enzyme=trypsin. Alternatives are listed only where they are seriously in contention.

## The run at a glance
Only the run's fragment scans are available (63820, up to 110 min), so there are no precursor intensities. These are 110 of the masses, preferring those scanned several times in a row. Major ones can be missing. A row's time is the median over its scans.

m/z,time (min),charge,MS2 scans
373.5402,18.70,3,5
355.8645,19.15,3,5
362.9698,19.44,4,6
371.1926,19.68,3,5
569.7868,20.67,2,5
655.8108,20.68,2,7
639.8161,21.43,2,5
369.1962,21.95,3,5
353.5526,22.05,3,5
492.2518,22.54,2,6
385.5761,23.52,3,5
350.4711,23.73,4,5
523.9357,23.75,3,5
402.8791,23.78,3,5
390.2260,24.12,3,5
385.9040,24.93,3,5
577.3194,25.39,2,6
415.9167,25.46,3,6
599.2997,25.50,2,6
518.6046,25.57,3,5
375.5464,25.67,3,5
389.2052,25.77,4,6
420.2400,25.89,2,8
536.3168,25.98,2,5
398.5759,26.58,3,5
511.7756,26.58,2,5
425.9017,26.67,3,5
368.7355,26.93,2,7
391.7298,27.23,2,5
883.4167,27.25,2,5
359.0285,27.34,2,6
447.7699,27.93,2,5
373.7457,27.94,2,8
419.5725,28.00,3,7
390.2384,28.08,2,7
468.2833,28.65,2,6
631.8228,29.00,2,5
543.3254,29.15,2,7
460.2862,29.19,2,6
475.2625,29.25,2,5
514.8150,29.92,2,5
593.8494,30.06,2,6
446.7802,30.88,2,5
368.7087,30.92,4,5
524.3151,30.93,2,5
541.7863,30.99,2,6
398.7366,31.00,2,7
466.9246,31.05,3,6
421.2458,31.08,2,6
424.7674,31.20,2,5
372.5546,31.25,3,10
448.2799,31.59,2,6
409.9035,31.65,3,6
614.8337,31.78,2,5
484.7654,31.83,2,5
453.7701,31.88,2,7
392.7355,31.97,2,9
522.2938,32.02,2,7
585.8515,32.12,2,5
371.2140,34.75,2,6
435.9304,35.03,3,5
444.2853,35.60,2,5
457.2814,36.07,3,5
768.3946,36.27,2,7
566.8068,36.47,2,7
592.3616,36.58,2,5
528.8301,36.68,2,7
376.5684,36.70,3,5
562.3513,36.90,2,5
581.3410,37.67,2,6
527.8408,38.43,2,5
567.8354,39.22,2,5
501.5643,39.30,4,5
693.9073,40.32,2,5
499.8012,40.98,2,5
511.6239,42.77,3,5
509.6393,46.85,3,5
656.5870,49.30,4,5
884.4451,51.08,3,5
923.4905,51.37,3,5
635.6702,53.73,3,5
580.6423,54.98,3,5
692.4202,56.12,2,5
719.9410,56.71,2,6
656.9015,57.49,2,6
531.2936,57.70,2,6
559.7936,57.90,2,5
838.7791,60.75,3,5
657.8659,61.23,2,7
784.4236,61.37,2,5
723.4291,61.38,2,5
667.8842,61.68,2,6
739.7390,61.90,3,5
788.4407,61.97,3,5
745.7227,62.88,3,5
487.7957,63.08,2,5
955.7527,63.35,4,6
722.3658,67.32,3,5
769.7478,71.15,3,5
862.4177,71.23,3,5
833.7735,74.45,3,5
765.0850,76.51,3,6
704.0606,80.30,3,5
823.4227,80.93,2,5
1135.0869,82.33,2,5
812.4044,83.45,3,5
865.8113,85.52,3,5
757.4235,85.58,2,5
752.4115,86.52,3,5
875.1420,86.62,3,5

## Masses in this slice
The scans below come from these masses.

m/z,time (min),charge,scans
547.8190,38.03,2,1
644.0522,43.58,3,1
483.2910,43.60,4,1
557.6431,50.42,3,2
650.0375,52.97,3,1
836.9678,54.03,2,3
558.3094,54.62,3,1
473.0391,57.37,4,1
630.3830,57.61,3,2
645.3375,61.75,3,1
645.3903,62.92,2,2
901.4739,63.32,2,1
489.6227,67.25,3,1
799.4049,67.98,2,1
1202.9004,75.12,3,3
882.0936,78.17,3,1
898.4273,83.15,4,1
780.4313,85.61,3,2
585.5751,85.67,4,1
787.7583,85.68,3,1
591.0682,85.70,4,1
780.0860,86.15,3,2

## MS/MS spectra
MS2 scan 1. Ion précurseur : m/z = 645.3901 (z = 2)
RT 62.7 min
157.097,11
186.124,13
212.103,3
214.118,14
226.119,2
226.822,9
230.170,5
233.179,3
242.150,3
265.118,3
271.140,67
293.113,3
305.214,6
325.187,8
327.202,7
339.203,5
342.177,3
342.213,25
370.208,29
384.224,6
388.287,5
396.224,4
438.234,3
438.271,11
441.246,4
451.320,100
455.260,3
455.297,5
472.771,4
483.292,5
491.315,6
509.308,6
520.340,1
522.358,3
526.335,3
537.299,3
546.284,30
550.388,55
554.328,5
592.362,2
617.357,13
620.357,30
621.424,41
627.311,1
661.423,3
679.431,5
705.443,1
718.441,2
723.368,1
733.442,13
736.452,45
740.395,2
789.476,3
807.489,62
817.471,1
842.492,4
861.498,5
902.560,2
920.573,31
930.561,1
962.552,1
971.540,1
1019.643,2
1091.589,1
Peptide call: GVNVLADAVK[+304.2071]
Estimated confidence: near certain
Interpreted peaks: b2 157.097 | internal VN-CO 186.124 | internal VN 214.118 | b3 271.140 | intact tag 305.214 | internal NVL 327.202 | a4 342.213 | b4 370.208 | y1 451.320 | a5 455.297 | b5 483.292 | a6 526.335 | b6-NH3 537.299 | y2 550.388 | b6 554.328 | y3 621.424 | y4-H2O 718.441 | b8-NH3 723.368 | y4 736.452 | b8 740.395 | y5-H2O 789.476 | y5 807.489 | y6-H2O 902.560 | y6 920.573 | y7 1019.643

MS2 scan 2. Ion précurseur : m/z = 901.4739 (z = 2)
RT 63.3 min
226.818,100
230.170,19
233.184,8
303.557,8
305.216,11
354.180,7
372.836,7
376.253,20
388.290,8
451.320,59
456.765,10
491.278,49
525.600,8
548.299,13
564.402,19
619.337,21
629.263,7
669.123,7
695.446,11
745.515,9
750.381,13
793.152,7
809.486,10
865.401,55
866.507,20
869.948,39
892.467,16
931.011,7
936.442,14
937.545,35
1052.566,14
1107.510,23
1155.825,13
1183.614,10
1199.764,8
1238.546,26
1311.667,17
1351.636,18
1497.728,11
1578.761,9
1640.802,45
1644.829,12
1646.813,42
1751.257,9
Peptide call: [+304.2071]-ADGAMDAGNMLK[+304.2071]
Estimated confidence: near certain
Interpreted peaks: intact tag 305.216 | b1 376.253 | y1 451.320 | b2 491.278 | b3 548.299 | y2 564.402 | b4 619.337 | y3 695.446 | b5 750.381 | y4 809.486 | b6 865.401 | y5 866.507 | precursor-H2O++ 892.467 | b7 936.442 | y6 937.545 | y7 1052.566 | b9 1107.510 | y8 1183.614 | b10 1238.546 | y10 1311.667 | b11 1351.636

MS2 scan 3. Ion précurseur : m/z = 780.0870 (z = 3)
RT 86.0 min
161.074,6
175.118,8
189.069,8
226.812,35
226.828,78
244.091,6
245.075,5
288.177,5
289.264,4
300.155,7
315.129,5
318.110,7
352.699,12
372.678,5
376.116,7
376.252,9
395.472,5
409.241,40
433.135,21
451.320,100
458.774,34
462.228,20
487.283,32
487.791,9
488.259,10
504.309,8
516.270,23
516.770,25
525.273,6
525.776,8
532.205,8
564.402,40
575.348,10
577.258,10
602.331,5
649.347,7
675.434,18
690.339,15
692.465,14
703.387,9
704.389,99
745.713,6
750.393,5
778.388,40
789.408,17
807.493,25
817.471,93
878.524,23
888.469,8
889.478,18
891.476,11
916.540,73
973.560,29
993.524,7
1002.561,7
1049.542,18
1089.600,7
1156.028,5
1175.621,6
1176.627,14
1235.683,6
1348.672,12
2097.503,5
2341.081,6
Peptide call: no peptide assigned

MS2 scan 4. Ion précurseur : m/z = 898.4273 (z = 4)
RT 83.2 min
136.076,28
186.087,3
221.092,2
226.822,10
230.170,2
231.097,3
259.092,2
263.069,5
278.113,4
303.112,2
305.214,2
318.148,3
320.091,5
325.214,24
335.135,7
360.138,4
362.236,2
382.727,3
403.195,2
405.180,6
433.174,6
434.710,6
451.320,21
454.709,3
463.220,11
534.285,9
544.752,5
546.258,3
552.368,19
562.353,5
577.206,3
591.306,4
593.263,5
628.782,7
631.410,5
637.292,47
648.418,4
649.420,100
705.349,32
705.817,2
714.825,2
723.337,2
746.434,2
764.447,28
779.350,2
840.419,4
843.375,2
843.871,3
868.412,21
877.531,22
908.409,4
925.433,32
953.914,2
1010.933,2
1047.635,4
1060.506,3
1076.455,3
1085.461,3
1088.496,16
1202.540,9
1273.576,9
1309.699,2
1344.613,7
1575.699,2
Peptide call: [+304.2071]-GGDGNYGYNAATEEYGNMIDM[+15.9949]GILDPTK[+304.2071]
Estimated confidence: very likely
Competing matches: [+304.2071]-GGDGNYGYNAATEEYGNM[+15.9949]IDMGILDPTK[+304.2071] [long shot]
Interpreted peaks, assuming the first: imm. Y 136.076 | internal NA 186.087 | internal YG 221.092 | internal TE 231.097 | internal EE 259.092 | internal DM[+15.9949] 263.069 | internal NY 278.113 | internal GNM 303.112 | intact tag 305.214 | internal M[+15.9949]GI 318.148 | internal DM[+15.9949]G 320.091 | y3++ 325.214 | internal GNY 335.135 | internal TEE 360.138 | b1 362.236 | y4++ 382.727 | internal IDM[+15.9949]G 433.174 | y1 451.320 | b3 534.285 | y2 552.368 | b4 591.306 | y3-H2O 631.410 | y3 649.420 | b5 705.349 | y4-H2O 746.434 | y4 764.447 | a6 840.419 | b6 868.412 | y5 877.531 | b7-NH3 908.409 | b7 925.433 | y7 1047.635 | a8 1060.506 | b8 1088.496 | b9 1202.540 | b10 1273.576 | y9 1309.699 | b11 1344.613

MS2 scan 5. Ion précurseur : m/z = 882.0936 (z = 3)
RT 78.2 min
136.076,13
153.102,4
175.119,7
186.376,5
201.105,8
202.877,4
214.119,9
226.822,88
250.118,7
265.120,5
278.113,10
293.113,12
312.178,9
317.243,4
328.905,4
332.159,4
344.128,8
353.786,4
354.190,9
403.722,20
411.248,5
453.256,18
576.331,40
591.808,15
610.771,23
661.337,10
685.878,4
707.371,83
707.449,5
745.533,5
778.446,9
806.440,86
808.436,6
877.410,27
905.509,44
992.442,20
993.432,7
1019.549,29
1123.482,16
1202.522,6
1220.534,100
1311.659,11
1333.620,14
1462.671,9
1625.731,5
Peptide call: [+304.2071]-GVDMVVNYELPMDSESYVHR
Estimated confidence: near certain
Interpreted peaks: imm. Y 136.076 | y1 175.119 | internal VN 214.119 | internal NY-CO 250.118 | internal YE-CO 265.120 | internal NY 278.113 | internal YE 293.113 | y2 312.178 | internal PMD 344.128 | y3 411.248 | b3 576.331 | y10++ 610.771 | y5 661.337 | b4 707.371 | a5 778.446 | b5 806.440 | y7 877.410 | b6 905.509 | y8 992.442 | b7 1019.549 | y9 1123.482 | y10-H2O 1202.522 | y10 1220.534 | b9 1311.659 | y11 1333.620 | y12 1462.671 | y13 1625.731

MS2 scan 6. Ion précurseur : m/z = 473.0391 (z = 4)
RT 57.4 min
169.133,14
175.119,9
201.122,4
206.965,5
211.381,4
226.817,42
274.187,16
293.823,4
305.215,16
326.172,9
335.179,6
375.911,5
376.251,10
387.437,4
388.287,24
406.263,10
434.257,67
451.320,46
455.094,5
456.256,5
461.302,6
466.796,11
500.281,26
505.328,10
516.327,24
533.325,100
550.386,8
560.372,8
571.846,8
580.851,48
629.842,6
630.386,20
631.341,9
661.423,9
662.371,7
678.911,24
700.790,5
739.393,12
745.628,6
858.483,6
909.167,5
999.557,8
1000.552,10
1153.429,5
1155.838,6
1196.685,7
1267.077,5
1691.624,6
Peptide call: [+304.2071]-EVPVEVK[+304.2071]PEVR
Estimated confidence: near certain
Interpreted peaks: y1 175.119 | y2 274.187 | intact tag 305.215 | internal PVE 326.172 | a1 406.263 | b1 434.257 | y5++ 466.796 | y4 500.281 | a2 505.328 | y6++ 516.327 | b2 533.325 | y7-H2O++ 571.846 | y7++ 580.851 | precursor+++ 630.386 | internal EVK[+304.2071] 661.423 | y9++ 678.911 | b5 858.483

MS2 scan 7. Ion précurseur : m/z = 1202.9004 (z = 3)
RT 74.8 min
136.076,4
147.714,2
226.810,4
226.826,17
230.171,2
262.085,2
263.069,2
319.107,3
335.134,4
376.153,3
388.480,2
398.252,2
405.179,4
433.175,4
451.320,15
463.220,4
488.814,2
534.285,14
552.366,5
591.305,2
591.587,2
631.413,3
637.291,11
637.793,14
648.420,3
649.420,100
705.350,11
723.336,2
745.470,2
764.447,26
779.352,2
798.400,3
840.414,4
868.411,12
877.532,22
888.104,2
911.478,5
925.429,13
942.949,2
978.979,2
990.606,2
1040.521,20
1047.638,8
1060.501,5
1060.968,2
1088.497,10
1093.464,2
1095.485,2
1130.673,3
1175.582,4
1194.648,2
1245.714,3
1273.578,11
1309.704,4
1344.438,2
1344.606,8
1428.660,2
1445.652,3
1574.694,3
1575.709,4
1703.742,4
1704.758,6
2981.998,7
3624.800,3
Against scan 4, the neutral mass is about 16.00 Da heavier. Recurring here: scan 4's b11, y1, y2, y3, y4, y5, y7 and y9.
Peptide call: [+304.2071]-GGDGNYGYNAATEEYGNM[+15.9949]IDM[+15.9949]GILDPTK[+304.2071]
Estimated confidence: near certain
Interpreted peaks: imm. Y 136.076 | internal NM[+15.9949] 262.085 | internal DM[+15.9949] 263.069 | internal GNM[+15.9949] 319.107 | internal GNY 335.134 | internal M[+15.9949]ID 376.153 | internal IDM[+15.9949]G 433.175 | y1 451.320 | b3 534.285 | y2 552.366 | b4 591.305 | y3-H2O 631.413 | y3 649.420 | b5 705.350 | y4 764.447 | a6 840.414 | b6 868.411 | y5 877.532 | b7 925.429 | y6 990.606 | y7 1047.638 | a8 1060.501 | b8 1088.497 | y8-CH4SO 1130.673 | b10 1273.578 | y9 1309.704 | b11 1344.606 | b12 1445.652 | b13 1574.694 | b13 iso1 1575.709 | b14 1703.742 | b14 iso1 1704.758

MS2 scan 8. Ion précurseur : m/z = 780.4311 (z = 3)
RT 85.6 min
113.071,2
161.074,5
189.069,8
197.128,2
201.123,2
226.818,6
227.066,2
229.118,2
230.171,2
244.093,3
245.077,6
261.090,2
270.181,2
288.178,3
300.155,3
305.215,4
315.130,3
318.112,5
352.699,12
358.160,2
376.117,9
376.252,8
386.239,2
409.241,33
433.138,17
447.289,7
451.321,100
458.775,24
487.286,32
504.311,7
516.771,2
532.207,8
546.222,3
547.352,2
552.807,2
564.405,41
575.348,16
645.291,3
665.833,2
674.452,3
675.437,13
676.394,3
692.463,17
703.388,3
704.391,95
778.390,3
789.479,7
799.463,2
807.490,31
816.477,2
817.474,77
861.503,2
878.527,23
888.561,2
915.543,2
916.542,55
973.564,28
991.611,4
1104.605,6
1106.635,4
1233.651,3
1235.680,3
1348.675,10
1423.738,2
Peptide call: [+304.2071]-AAGAELVGMEDLADQIK[+304.2071]
Estimated confidence: near certain
Interpreted peaks: internal GM-CO 161.074 | internal GM 189.069 | internal DL-CO 201.123 | internal ED-H2O 227.066 | internal DL 229.118 | internal DQ 244.093 | internal ED 245.077 | internal ME 261.090 | internal LVG 270.181 | internal DLA 300.155 | intact tag 305.215 | internal ADQ 315.130 | internal GME 318.112 | internal EDL 358.160 | internal MED 376.117 | b1 376.252 | internal GMED 433.138 | b2 447.289 | y1 451.321 | b3 504.311 | a4 547.352 | y2 564.405 | b4 575.348 | y3-H2O 674.452 | y3-NH3 675.437 | a5 676.394 | y3 692.463 | b5 704.391 | y4-H2O 789.479 | b6-H2O 799.463 | y4 807.490 | b6 817.474 | y5-NH3 861.503 | y5 878.527 | b7 916.542 | b8 973.564 | y6 991.611 | b9 1104.605 | y7 1106.635 | b10 1233.651 | y8 1235.680 | b11 1348.675 | y10 1423.738

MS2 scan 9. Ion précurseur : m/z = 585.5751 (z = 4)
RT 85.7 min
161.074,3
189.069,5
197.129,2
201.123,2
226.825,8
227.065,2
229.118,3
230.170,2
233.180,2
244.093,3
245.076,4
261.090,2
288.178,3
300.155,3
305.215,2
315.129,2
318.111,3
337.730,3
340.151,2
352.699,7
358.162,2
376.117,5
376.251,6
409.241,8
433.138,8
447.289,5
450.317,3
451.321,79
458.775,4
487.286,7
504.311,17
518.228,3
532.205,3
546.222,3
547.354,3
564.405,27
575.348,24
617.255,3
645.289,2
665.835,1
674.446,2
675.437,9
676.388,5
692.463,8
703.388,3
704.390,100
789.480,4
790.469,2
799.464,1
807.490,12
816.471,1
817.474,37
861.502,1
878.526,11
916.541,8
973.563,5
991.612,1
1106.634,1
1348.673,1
The same neutral mass as scan 8, at another charge and at about the same time. Shared peaks include scan 8's b11, y1, y2, y3, y4, y5, y6 and y7.
Peptide call: [+304.2071]-AAGAELVGMEDLADQIK[+304.2071]
Estimated confidence: near certain
Interpreted peaks: internal GM-CO 161.074 | internal GM 189.069 | internal DL-CO 201.123 | internal ED-H2O 227.065 | internal DL 229.118 | internal DQ 244.093 | internal ED 245.076 | internal ME 261.090 | internal DLA 300.155 | intact tag 305.215 | internal ADQ 315.129 | internal GME 318.111 | internal EDL-H2O 340.151 | internal EDL 358.162 | internal MED 376.117 | b1 376.251 | internal GMED 433.138 | b2 447.289 | y1 451.321 | b3 504.311 | a4 547.354 | y2 564.405 | b4 575.348 | y3-NH3 675.437 | y3 692.463 | b5 704.390 | y4-H2O 789.480 | y4-NH3 790.469 | b6-H2O 799.464 | y4 807.490 | b6 817.474 | y5-NH3 861.502 | y5 878.526 | b7 916.541 | b8 973.563 | y6 991.612 | y7 1106.634 | b11 1348.673

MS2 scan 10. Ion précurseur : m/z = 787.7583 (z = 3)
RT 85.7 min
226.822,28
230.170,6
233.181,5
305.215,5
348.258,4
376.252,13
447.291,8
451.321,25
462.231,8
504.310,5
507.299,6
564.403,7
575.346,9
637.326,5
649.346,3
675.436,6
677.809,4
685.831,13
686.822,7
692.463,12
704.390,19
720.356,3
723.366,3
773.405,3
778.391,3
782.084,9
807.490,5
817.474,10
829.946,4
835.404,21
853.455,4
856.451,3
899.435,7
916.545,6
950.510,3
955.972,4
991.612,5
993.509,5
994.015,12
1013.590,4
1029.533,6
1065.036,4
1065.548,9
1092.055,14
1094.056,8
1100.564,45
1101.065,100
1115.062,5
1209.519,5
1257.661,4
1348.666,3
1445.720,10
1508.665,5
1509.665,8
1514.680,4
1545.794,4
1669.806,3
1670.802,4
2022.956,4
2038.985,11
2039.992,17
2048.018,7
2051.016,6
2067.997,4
Peptide call: no confident match

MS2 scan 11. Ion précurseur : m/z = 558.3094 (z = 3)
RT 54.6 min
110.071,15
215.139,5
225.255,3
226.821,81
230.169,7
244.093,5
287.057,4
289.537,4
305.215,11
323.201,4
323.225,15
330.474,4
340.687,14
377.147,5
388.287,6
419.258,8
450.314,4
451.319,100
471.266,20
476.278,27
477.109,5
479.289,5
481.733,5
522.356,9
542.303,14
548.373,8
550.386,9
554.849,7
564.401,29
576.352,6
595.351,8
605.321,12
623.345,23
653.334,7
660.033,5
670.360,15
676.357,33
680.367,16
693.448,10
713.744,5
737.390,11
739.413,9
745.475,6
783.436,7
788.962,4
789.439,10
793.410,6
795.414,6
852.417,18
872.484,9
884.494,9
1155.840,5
Peptide call: [+304.2071]-GGGFGGDQELK[+304.2071]
Estimated confidence: near certain
Interpreted peaks: intact tag 305.215 | internal FGGD 377.147 | b2 419.258 | y1 451.319 | b3 476.278 | y2 564.401 | a4 595.351 | b4 623.345 | b5 680.367 | y3 693.448 | b6 737.390 | b7 852.417
Apparently also in the isolation window: [+304.2071]-NADALTLQAPAQR (3+, m/z 558.31): y4 471.266 | y5 542.303 | b3 605.321 | y6 670.360 | b4 676.357 | b5 789.439 | y8 884.494

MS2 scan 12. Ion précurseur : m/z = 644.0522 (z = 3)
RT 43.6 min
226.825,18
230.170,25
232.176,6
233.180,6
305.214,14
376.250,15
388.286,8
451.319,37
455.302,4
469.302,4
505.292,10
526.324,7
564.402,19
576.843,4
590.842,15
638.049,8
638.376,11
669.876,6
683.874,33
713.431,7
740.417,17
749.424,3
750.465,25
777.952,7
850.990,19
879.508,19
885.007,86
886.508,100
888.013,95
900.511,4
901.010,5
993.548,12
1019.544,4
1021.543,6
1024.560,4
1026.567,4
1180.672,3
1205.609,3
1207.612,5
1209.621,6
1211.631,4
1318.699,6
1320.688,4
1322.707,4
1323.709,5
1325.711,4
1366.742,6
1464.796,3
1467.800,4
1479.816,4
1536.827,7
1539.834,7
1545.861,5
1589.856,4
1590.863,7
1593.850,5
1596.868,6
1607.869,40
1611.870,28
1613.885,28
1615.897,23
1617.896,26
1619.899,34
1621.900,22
Peptide call: [+304.2071]-AEK[+304.2071]NEGEIK[+304.2071]
Estimated confidence: near certain
Interpreted peaks: intact tag 305.214 | b1 376.250 | y1 451.319 | b3++ 469.302 | b2 505.292 | b4++ 526.324 | y2 564.402 | b5++ 590.842 | precursor-H2O+++ 638.049 | precursor-NH3+++ 638.376 | b7++ 683.874 | y7++ 713.431 | b8++ 740.417 | y4 750.465 | y8++ 777.952 | y5 879.508 | y6 993.548 | b5 1180.672 | b7 1366.742 | b8 1479.816

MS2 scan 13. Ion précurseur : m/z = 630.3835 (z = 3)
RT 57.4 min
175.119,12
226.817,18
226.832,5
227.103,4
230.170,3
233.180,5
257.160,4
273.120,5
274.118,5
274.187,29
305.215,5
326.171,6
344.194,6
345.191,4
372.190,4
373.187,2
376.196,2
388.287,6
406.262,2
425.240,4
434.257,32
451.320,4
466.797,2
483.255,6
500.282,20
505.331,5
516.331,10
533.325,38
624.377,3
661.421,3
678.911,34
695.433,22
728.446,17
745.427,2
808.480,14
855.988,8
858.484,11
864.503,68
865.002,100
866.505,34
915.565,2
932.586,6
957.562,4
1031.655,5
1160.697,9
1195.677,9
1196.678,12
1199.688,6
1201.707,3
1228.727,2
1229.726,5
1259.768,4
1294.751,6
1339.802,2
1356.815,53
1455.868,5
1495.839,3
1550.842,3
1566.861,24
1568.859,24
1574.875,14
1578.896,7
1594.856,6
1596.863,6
The same neutral mass as scan 6, at another charge and at about the same time. Recurring here: scan 6's b2, b5, y1, y2, y4, y5++, y6++ and y9++.
Peptide call: [+304.2071]-EVPVEVK[+304.2071]PEVR
Estimated confidence: near certain
Interpreted peaks: y1 175.119 | internal PE 227.103 | y2-NH3 257.160 | y2 274.187 | intact tag 305.215 | internal PVE 326.171 | a1 406.262 | internal VPVE 425.240 | b1 434.257 | y5++ 466.797 | y4-NH3 483.255 | y4 500.282 | a2 505.331 | y6++ 516.331 | b2 533.325 | precursor-H2O+++ 624.377 | internal EVK[+304.2071] 661.421 | y9++ 678.911 | b7++ 695.433 | y10++ 728.446 | b9++ 808.480 | b5 858.484 | y5-NH3 915.565 | y5 932.586 | b6 957.562 | y6 1031.655 | y7 1160.697 | y8 1259.768 | y9 1356.815

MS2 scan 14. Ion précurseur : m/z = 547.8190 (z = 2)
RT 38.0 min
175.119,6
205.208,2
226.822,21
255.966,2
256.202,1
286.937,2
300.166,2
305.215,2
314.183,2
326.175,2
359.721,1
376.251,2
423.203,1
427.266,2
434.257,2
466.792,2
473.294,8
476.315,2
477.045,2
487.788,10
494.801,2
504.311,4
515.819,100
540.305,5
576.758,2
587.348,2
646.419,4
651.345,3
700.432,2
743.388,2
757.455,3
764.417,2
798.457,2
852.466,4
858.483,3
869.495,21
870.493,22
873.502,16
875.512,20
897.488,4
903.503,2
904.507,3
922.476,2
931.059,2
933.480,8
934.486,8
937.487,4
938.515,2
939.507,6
Peptide call: [+304.2071]-AQM[+15.9949]IGVR
Estimated confidence: very likely
Interpreted peaks: y1 175.119 | intact tag 305.215 | y3-NH3 314.183 | b1 376.251 | y4-NH3 427.266 | a2 476.315 | b2 504.311 | precursor-CH4SO++ 515.819 | b3-CH4SO 587.348 | b3 651.345 | b4-CH4SO 700.432 | b5-CH4SO 757.455

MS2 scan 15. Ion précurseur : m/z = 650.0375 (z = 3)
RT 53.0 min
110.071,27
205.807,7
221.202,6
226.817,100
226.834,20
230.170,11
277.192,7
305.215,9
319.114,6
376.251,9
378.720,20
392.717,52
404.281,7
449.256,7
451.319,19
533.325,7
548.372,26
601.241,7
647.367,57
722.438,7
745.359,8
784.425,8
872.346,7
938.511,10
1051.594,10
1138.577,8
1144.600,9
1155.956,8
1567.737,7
Peptide call: [+304.2071]-EVNHIITDSSPK[+304.2071]
Estimated confidence: near certain
Interpreted peaks: imm. H 110.071 | intact tag 305.215 | b4++ 392.717 | b5++ 449.256 | y1 451.319 | b2 533.325 | y2 548.372 | b3 647.367 | y4 722.438 | b4 784.425 | y6 938.511 | y7 1051.594

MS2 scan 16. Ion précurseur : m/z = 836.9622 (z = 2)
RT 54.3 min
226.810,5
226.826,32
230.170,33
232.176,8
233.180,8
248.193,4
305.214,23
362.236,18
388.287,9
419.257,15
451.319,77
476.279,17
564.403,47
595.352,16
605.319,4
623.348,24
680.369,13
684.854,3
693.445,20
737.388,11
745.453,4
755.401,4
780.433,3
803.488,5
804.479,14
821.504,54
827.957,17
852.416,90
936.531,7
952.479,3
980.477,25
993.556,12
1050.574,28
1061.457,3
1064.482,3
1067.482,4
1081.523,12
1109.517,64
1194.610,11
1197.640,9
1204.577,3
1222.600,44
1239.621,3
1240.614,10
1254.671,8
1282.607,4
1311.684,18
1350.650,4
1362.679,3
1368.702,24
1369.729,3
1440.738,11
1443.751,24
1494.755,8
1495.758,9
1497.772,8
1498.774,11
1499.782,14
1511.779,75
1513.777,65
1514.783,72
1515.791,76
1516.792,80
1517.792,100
Same neutral mass as scan 11, in a different charge state and at about the same time. Shared peaks include that scan's b3, b4, b5, b6, b7, y1, y2 and y3.
Peptide call: [+304.2071]-GGGFGGDQELK[+304.2071]
Estimated confidence: near certain
Interpreted peaks: intact tag 305.214 | b1 362.236 | b2 419.257 | y1 451.319 | b3 476.279 | y2 564.403 | a4 595.352 | b4 623.348 | b5 680.369 | y3 693.445 | b6 737.388 | y4-H2O 803.488 | y4-NH3 804.479 | y4 821.504 | precursor-H2O++ 827.957 | b7 852.416 | y5 936.531 | a8 952.479 | b8 980.477 | y6 993.556 | y7 1050.574 | a9 1081.523 | b9 1109.517 | a10 1194.610 | y8 1197.640 | b10 1222.600 | y9 1254.671 | y10 1311.684

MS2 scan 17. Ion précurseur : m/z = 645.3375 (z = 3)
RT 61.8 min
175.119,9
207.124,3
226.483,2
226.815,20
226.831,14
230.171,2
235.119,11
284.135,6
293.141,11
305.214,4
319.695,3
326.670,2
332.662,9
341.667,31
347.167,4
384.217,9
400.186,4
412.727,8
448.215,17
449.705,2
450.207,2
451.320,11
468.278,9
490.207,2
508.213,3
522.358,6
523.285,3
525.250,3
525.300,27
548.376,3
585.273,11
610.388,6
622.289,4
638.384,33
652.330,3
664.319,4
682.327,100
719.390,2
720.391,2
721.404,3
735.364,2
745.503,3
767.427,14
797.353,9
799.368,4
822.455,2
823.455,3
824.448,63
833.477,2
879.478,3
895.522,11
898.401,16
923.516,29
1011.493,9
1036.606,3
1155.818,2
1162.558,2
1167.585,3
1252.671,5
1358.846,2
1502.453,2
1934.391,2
Peptide call: [+304.2071]-YGLEGVITDPHTGDR
Estimated confidence: near certain
Interpreted peaks: y1 175.119 | internal PH-CO 207.124 | internal PH 235.119 | y5-H2O++ 284.135 | y5++ 293.141 | intact tag 305.214 | y6-H2O++ 332.662 | y6++ 341.667 | y3 347.167 | y4 448.215 | y8++ 449.705 | y8++ iso1 450.207 | b1 468.278 | internal PHTGD 508.213 | b2 525.300 | y5 585.273 | a3 610.388 | b3 638.384 | y6-H2O 664.319 | y6 682.327 | b4 767.427 | y7 797.353 | b5 824.448 | a6 895.522 | y8 898.401 | b6 923.516 | y9 1011.493 | b7 1036.606 | y11 1167.585 | b9 1252.671

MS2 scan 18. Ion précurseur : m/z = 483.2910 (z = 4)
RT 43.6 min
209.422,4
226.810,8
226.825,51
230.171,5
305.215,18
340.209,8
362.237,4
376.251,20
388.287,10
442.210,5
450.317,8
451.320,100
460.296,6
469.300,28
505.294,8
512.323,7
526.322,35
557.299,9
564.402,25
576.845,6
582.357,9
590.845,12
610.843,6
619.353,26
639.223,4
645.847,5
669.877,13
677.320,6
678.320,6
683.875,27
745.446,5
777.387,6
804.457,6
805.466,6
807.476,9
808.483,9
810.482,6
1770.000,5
The same neutral mass as scan 12, at another charge and at about the same time. The peaks in common include scan 12's b1, b2, b3++, b4++, b5++, b7++, y1 and y2.
Peptide call: [+304.2071]-AEK[+304.2071]NEGEIK[+304.2071]
Estimated confidence: near certain
Interpreted peaks: intact tag 305.215 | b1 376.251 | y1 451.320 | b3-H2O++ 460.296 | b3++ 469.300 | b2 505.294 | b4++ 526.322 | y2 564.402 | b5++ 590.845 | b6-NH3++ 610.843 | b6++ 619.353 | b7++ 683.875

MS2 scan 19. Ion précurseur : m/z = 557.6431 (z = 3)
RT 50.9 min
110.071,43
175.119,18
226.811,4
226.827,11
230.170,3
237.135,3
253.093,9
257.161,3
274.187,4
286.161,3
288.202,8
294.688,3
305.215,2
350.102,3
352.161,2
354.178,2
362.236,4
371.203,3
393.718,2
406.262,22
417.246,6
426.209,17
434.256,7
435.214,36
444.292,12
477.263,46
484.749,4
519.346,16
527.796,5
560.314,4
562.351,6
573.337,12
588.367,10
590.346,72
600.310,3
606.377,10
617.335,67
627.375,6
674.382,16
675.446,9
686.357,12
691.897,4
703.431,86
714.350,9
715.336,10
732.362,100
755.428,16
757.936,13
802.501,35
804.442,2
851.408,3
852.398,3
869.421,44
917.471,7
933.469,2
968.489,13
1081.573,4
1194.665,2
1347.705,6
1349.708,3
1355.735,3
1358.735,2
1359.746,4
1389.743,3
Peptide call: [+304.2071]-GDLLVHN[+0.9840]GTANVR
Estimated confidence: near certain
Interpreted peaks: imm. H 110.071 | y1 175.119 | internal VH 237.135 | internal HN[+0.9840] 253.093 | y2-NH3 257.161 | y2 274.187 | intact tag 305.215 | internal VHN[+0.9840] 352.161 | b1 362.236 | y3-NH3 371.203 | y8-H2O++ 426.209 | y8++ 435.214 | b2 477.263 | y9++ 484.749 | b7++ 527.796 | y5 560.314 | a3 562.351 | b3 590.346 | y6-NH3 600.310 | y6 617.335 | b4 703.431 | y7-H2O 714.350 | y7-NH3 715.336 | y7 732.362 | b5 802.501 | y8-H2O 851.408 | y8-NH3 852.398 | y8 869.421 | y9 968.489 | y10 1081.573 | y11 1194.665

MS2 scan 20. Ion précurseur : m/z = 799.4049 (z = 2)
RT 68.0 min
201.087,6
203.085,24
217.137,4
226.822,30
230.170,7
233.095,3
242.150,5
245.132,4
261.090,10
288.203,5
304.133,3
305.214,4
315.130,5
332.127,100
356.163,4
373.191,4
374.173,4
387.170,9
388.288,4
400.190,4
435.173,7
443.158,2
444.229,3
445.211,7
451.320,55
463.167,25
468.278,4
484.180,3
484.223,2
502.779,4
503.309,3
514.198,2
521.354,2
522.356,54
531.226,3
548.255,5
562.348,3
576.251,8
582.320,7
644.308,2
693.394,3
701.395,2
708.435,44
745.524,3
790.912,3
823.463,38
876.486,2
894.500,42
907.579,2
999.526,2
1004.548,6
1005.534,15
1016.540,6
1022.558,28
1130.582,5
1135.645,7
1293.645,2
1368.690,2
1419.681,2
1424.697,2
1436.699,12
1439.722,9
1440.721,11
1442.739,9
Peptide call: MAEMIQADWAK[+304.2071]
Estimated confidence: near certain
Interpreted peaks: internal AE 201.087 | b2 203.085 | internal MI-CO 217.137 | internal EM-CO 233.095 | internal IQ 242.150 | internal MI 245.132 | internal EM 261.090 | a3 304.133 | intact tag 305.214 | internal QAD 315.130 | b3 332.127 | internal EMI-H2O 356.163 | internal MIQ 373.191 | internal EMI 374.173 | a4 435.173 | internal MIQA 444.229 | internal AEMI 445.211 | y1 451.320 | b4 463.167 | y6-H2O++ 502.779 | y2 522.356 | a5 548.255 | b5 576.251 | y3 708.435 | y4 823.463 | y5-H2O 876.486 | y5 894.500 | y6-H2O 1004.548 | y6-NH3 1005.534 | y6 1022.558 | y7 1135.645

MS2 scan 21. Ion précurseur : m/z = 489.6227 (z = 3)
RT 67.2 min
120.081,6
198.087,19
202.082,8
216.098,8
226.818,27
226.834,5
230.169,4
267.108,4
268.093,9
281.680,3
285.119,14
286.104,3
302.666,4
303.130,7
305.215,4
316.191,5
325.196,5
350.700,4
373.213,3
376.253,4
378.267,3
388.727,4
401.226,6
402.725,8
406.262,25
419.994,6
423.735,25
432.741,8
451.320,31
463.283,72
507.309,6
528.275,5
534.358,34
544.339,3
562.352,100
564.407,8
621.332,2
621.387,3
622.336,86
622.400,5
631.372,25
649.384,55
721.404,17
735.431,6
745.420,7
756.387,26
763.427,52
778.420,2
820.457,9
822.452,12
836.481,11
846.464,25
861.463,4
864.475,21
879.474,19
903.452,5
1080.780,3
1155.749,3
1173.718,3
Peptide call: no confident match

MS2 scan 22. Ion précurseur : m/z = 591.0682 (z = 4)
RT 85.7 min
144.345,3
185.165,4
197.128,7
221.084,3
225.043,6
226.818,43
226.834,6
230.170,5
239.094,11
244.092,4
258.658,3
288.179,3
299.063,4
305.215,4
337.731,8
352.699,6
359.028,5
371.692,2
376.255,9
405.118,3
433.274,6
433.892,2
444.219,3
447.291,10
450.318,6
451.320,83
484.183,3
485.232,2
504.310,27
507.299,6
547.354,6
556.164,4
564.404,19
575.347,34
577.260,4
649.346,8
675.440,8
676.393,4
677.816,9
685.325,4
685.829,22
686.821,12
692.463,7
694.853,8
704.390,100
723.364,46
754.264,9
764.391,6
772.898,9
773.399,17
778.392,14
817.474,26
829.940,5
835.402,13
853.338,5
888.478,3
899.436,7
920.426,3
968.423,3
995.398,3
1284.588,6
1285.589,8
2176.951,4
Compared with scan 8, the neutral mass is about 21.97 Da heavier. The peaks in common include that scan's b2, b3, b4, b5, b6, y1, y2 and y3.
Peptide call: [+304.2071]-AAGAELVGMEDLADQIK[+304.2071] plus a sodium ion in place of a proton (+21.982 Da), site not determined
Estimated confidence: very likely
Interpreted peaks: internal DQ 244.092 | intact tag 305.215 | b1 376.255 | b2 447.291 | y1 451.320 | b3 504.310 | a4 547.354 | y2 564.404 | b4 575.347 | y3-NH3 675.440 | a5 676.393 | y3 692.463 | y9++ 694.853 | b5 704.390 | y10++ 723.364 | y11-NH3++ 764.391 | y11++ 772.898 | y11++ iso1 773.399 | b6 817.474

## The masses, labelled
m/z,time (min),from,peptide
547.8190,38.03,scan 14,[+304.2071]-AQM[+15.9949]IGVR
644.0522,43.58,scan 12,[+304.2071]-AEK[+304.2071]NEGEIK[+304.2071]
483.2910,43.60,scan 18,[+304.2071]-AEK[+304.2071]NEGEIK[+304.2071]
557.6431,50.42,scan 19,[+304.2071]-GDLLVHN[+0.9840]GTANVR
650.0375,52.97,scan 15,[+304.2071]-EVNHIITDSSPK[+304.2071]
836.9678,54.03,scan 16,[+304.2071]-GGGFGGDQELK[+304.2071]
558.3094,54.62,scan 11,[+304.2071]-GGGFGGDQELK[+304.2071]
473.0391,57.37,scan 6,[+304.2071]-EVPVEVK[+304.2071]PEVR
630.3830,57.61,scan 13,[+304.2071]-EVPVEVK[+304.2071]PEVR
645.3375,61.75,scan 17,[+304.2071]-YGLEGVITDPHTGDR
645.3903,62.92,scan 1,GVNVLADAVK[+304.2071]
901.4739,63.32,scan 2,[+304.2071]-ADGAMDAGNMLK[+304.2071]
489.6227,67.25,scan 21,unlabelled
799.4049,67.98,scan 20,MAEMIQADWAK[+304.2071]
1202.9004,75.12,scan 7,[+304.2071]-GGDGNYGYNAATEEYGNM[+15.9949]IDM[+15.9949]GILDPTK[+304.2071]
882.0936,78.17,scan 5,[+304.2071]-GVDMVVNYELPMDSESYVHR
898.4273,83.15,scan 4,[+304.2071]-GGDGNYGYNAATEEYGNMIDM[+15.9949]GILDPTK[+304.2071] (site uncertain)
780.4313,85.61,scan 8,[+304.2071]-AAGAELVGMEDLADQIK[+304.2071]
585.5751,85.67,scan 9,[+304.2071]-AAGAELVGMEDLADQIK[+304.2071]
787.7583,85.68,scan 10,unlabelled
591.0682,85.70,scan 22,"[+304.2071]-AAGAELVGMEDLADQIK[+304.2071], carrying a sodium ion in place of a proton (+21.982 Da) at an undetermined site"
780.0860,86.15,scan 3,unlabelled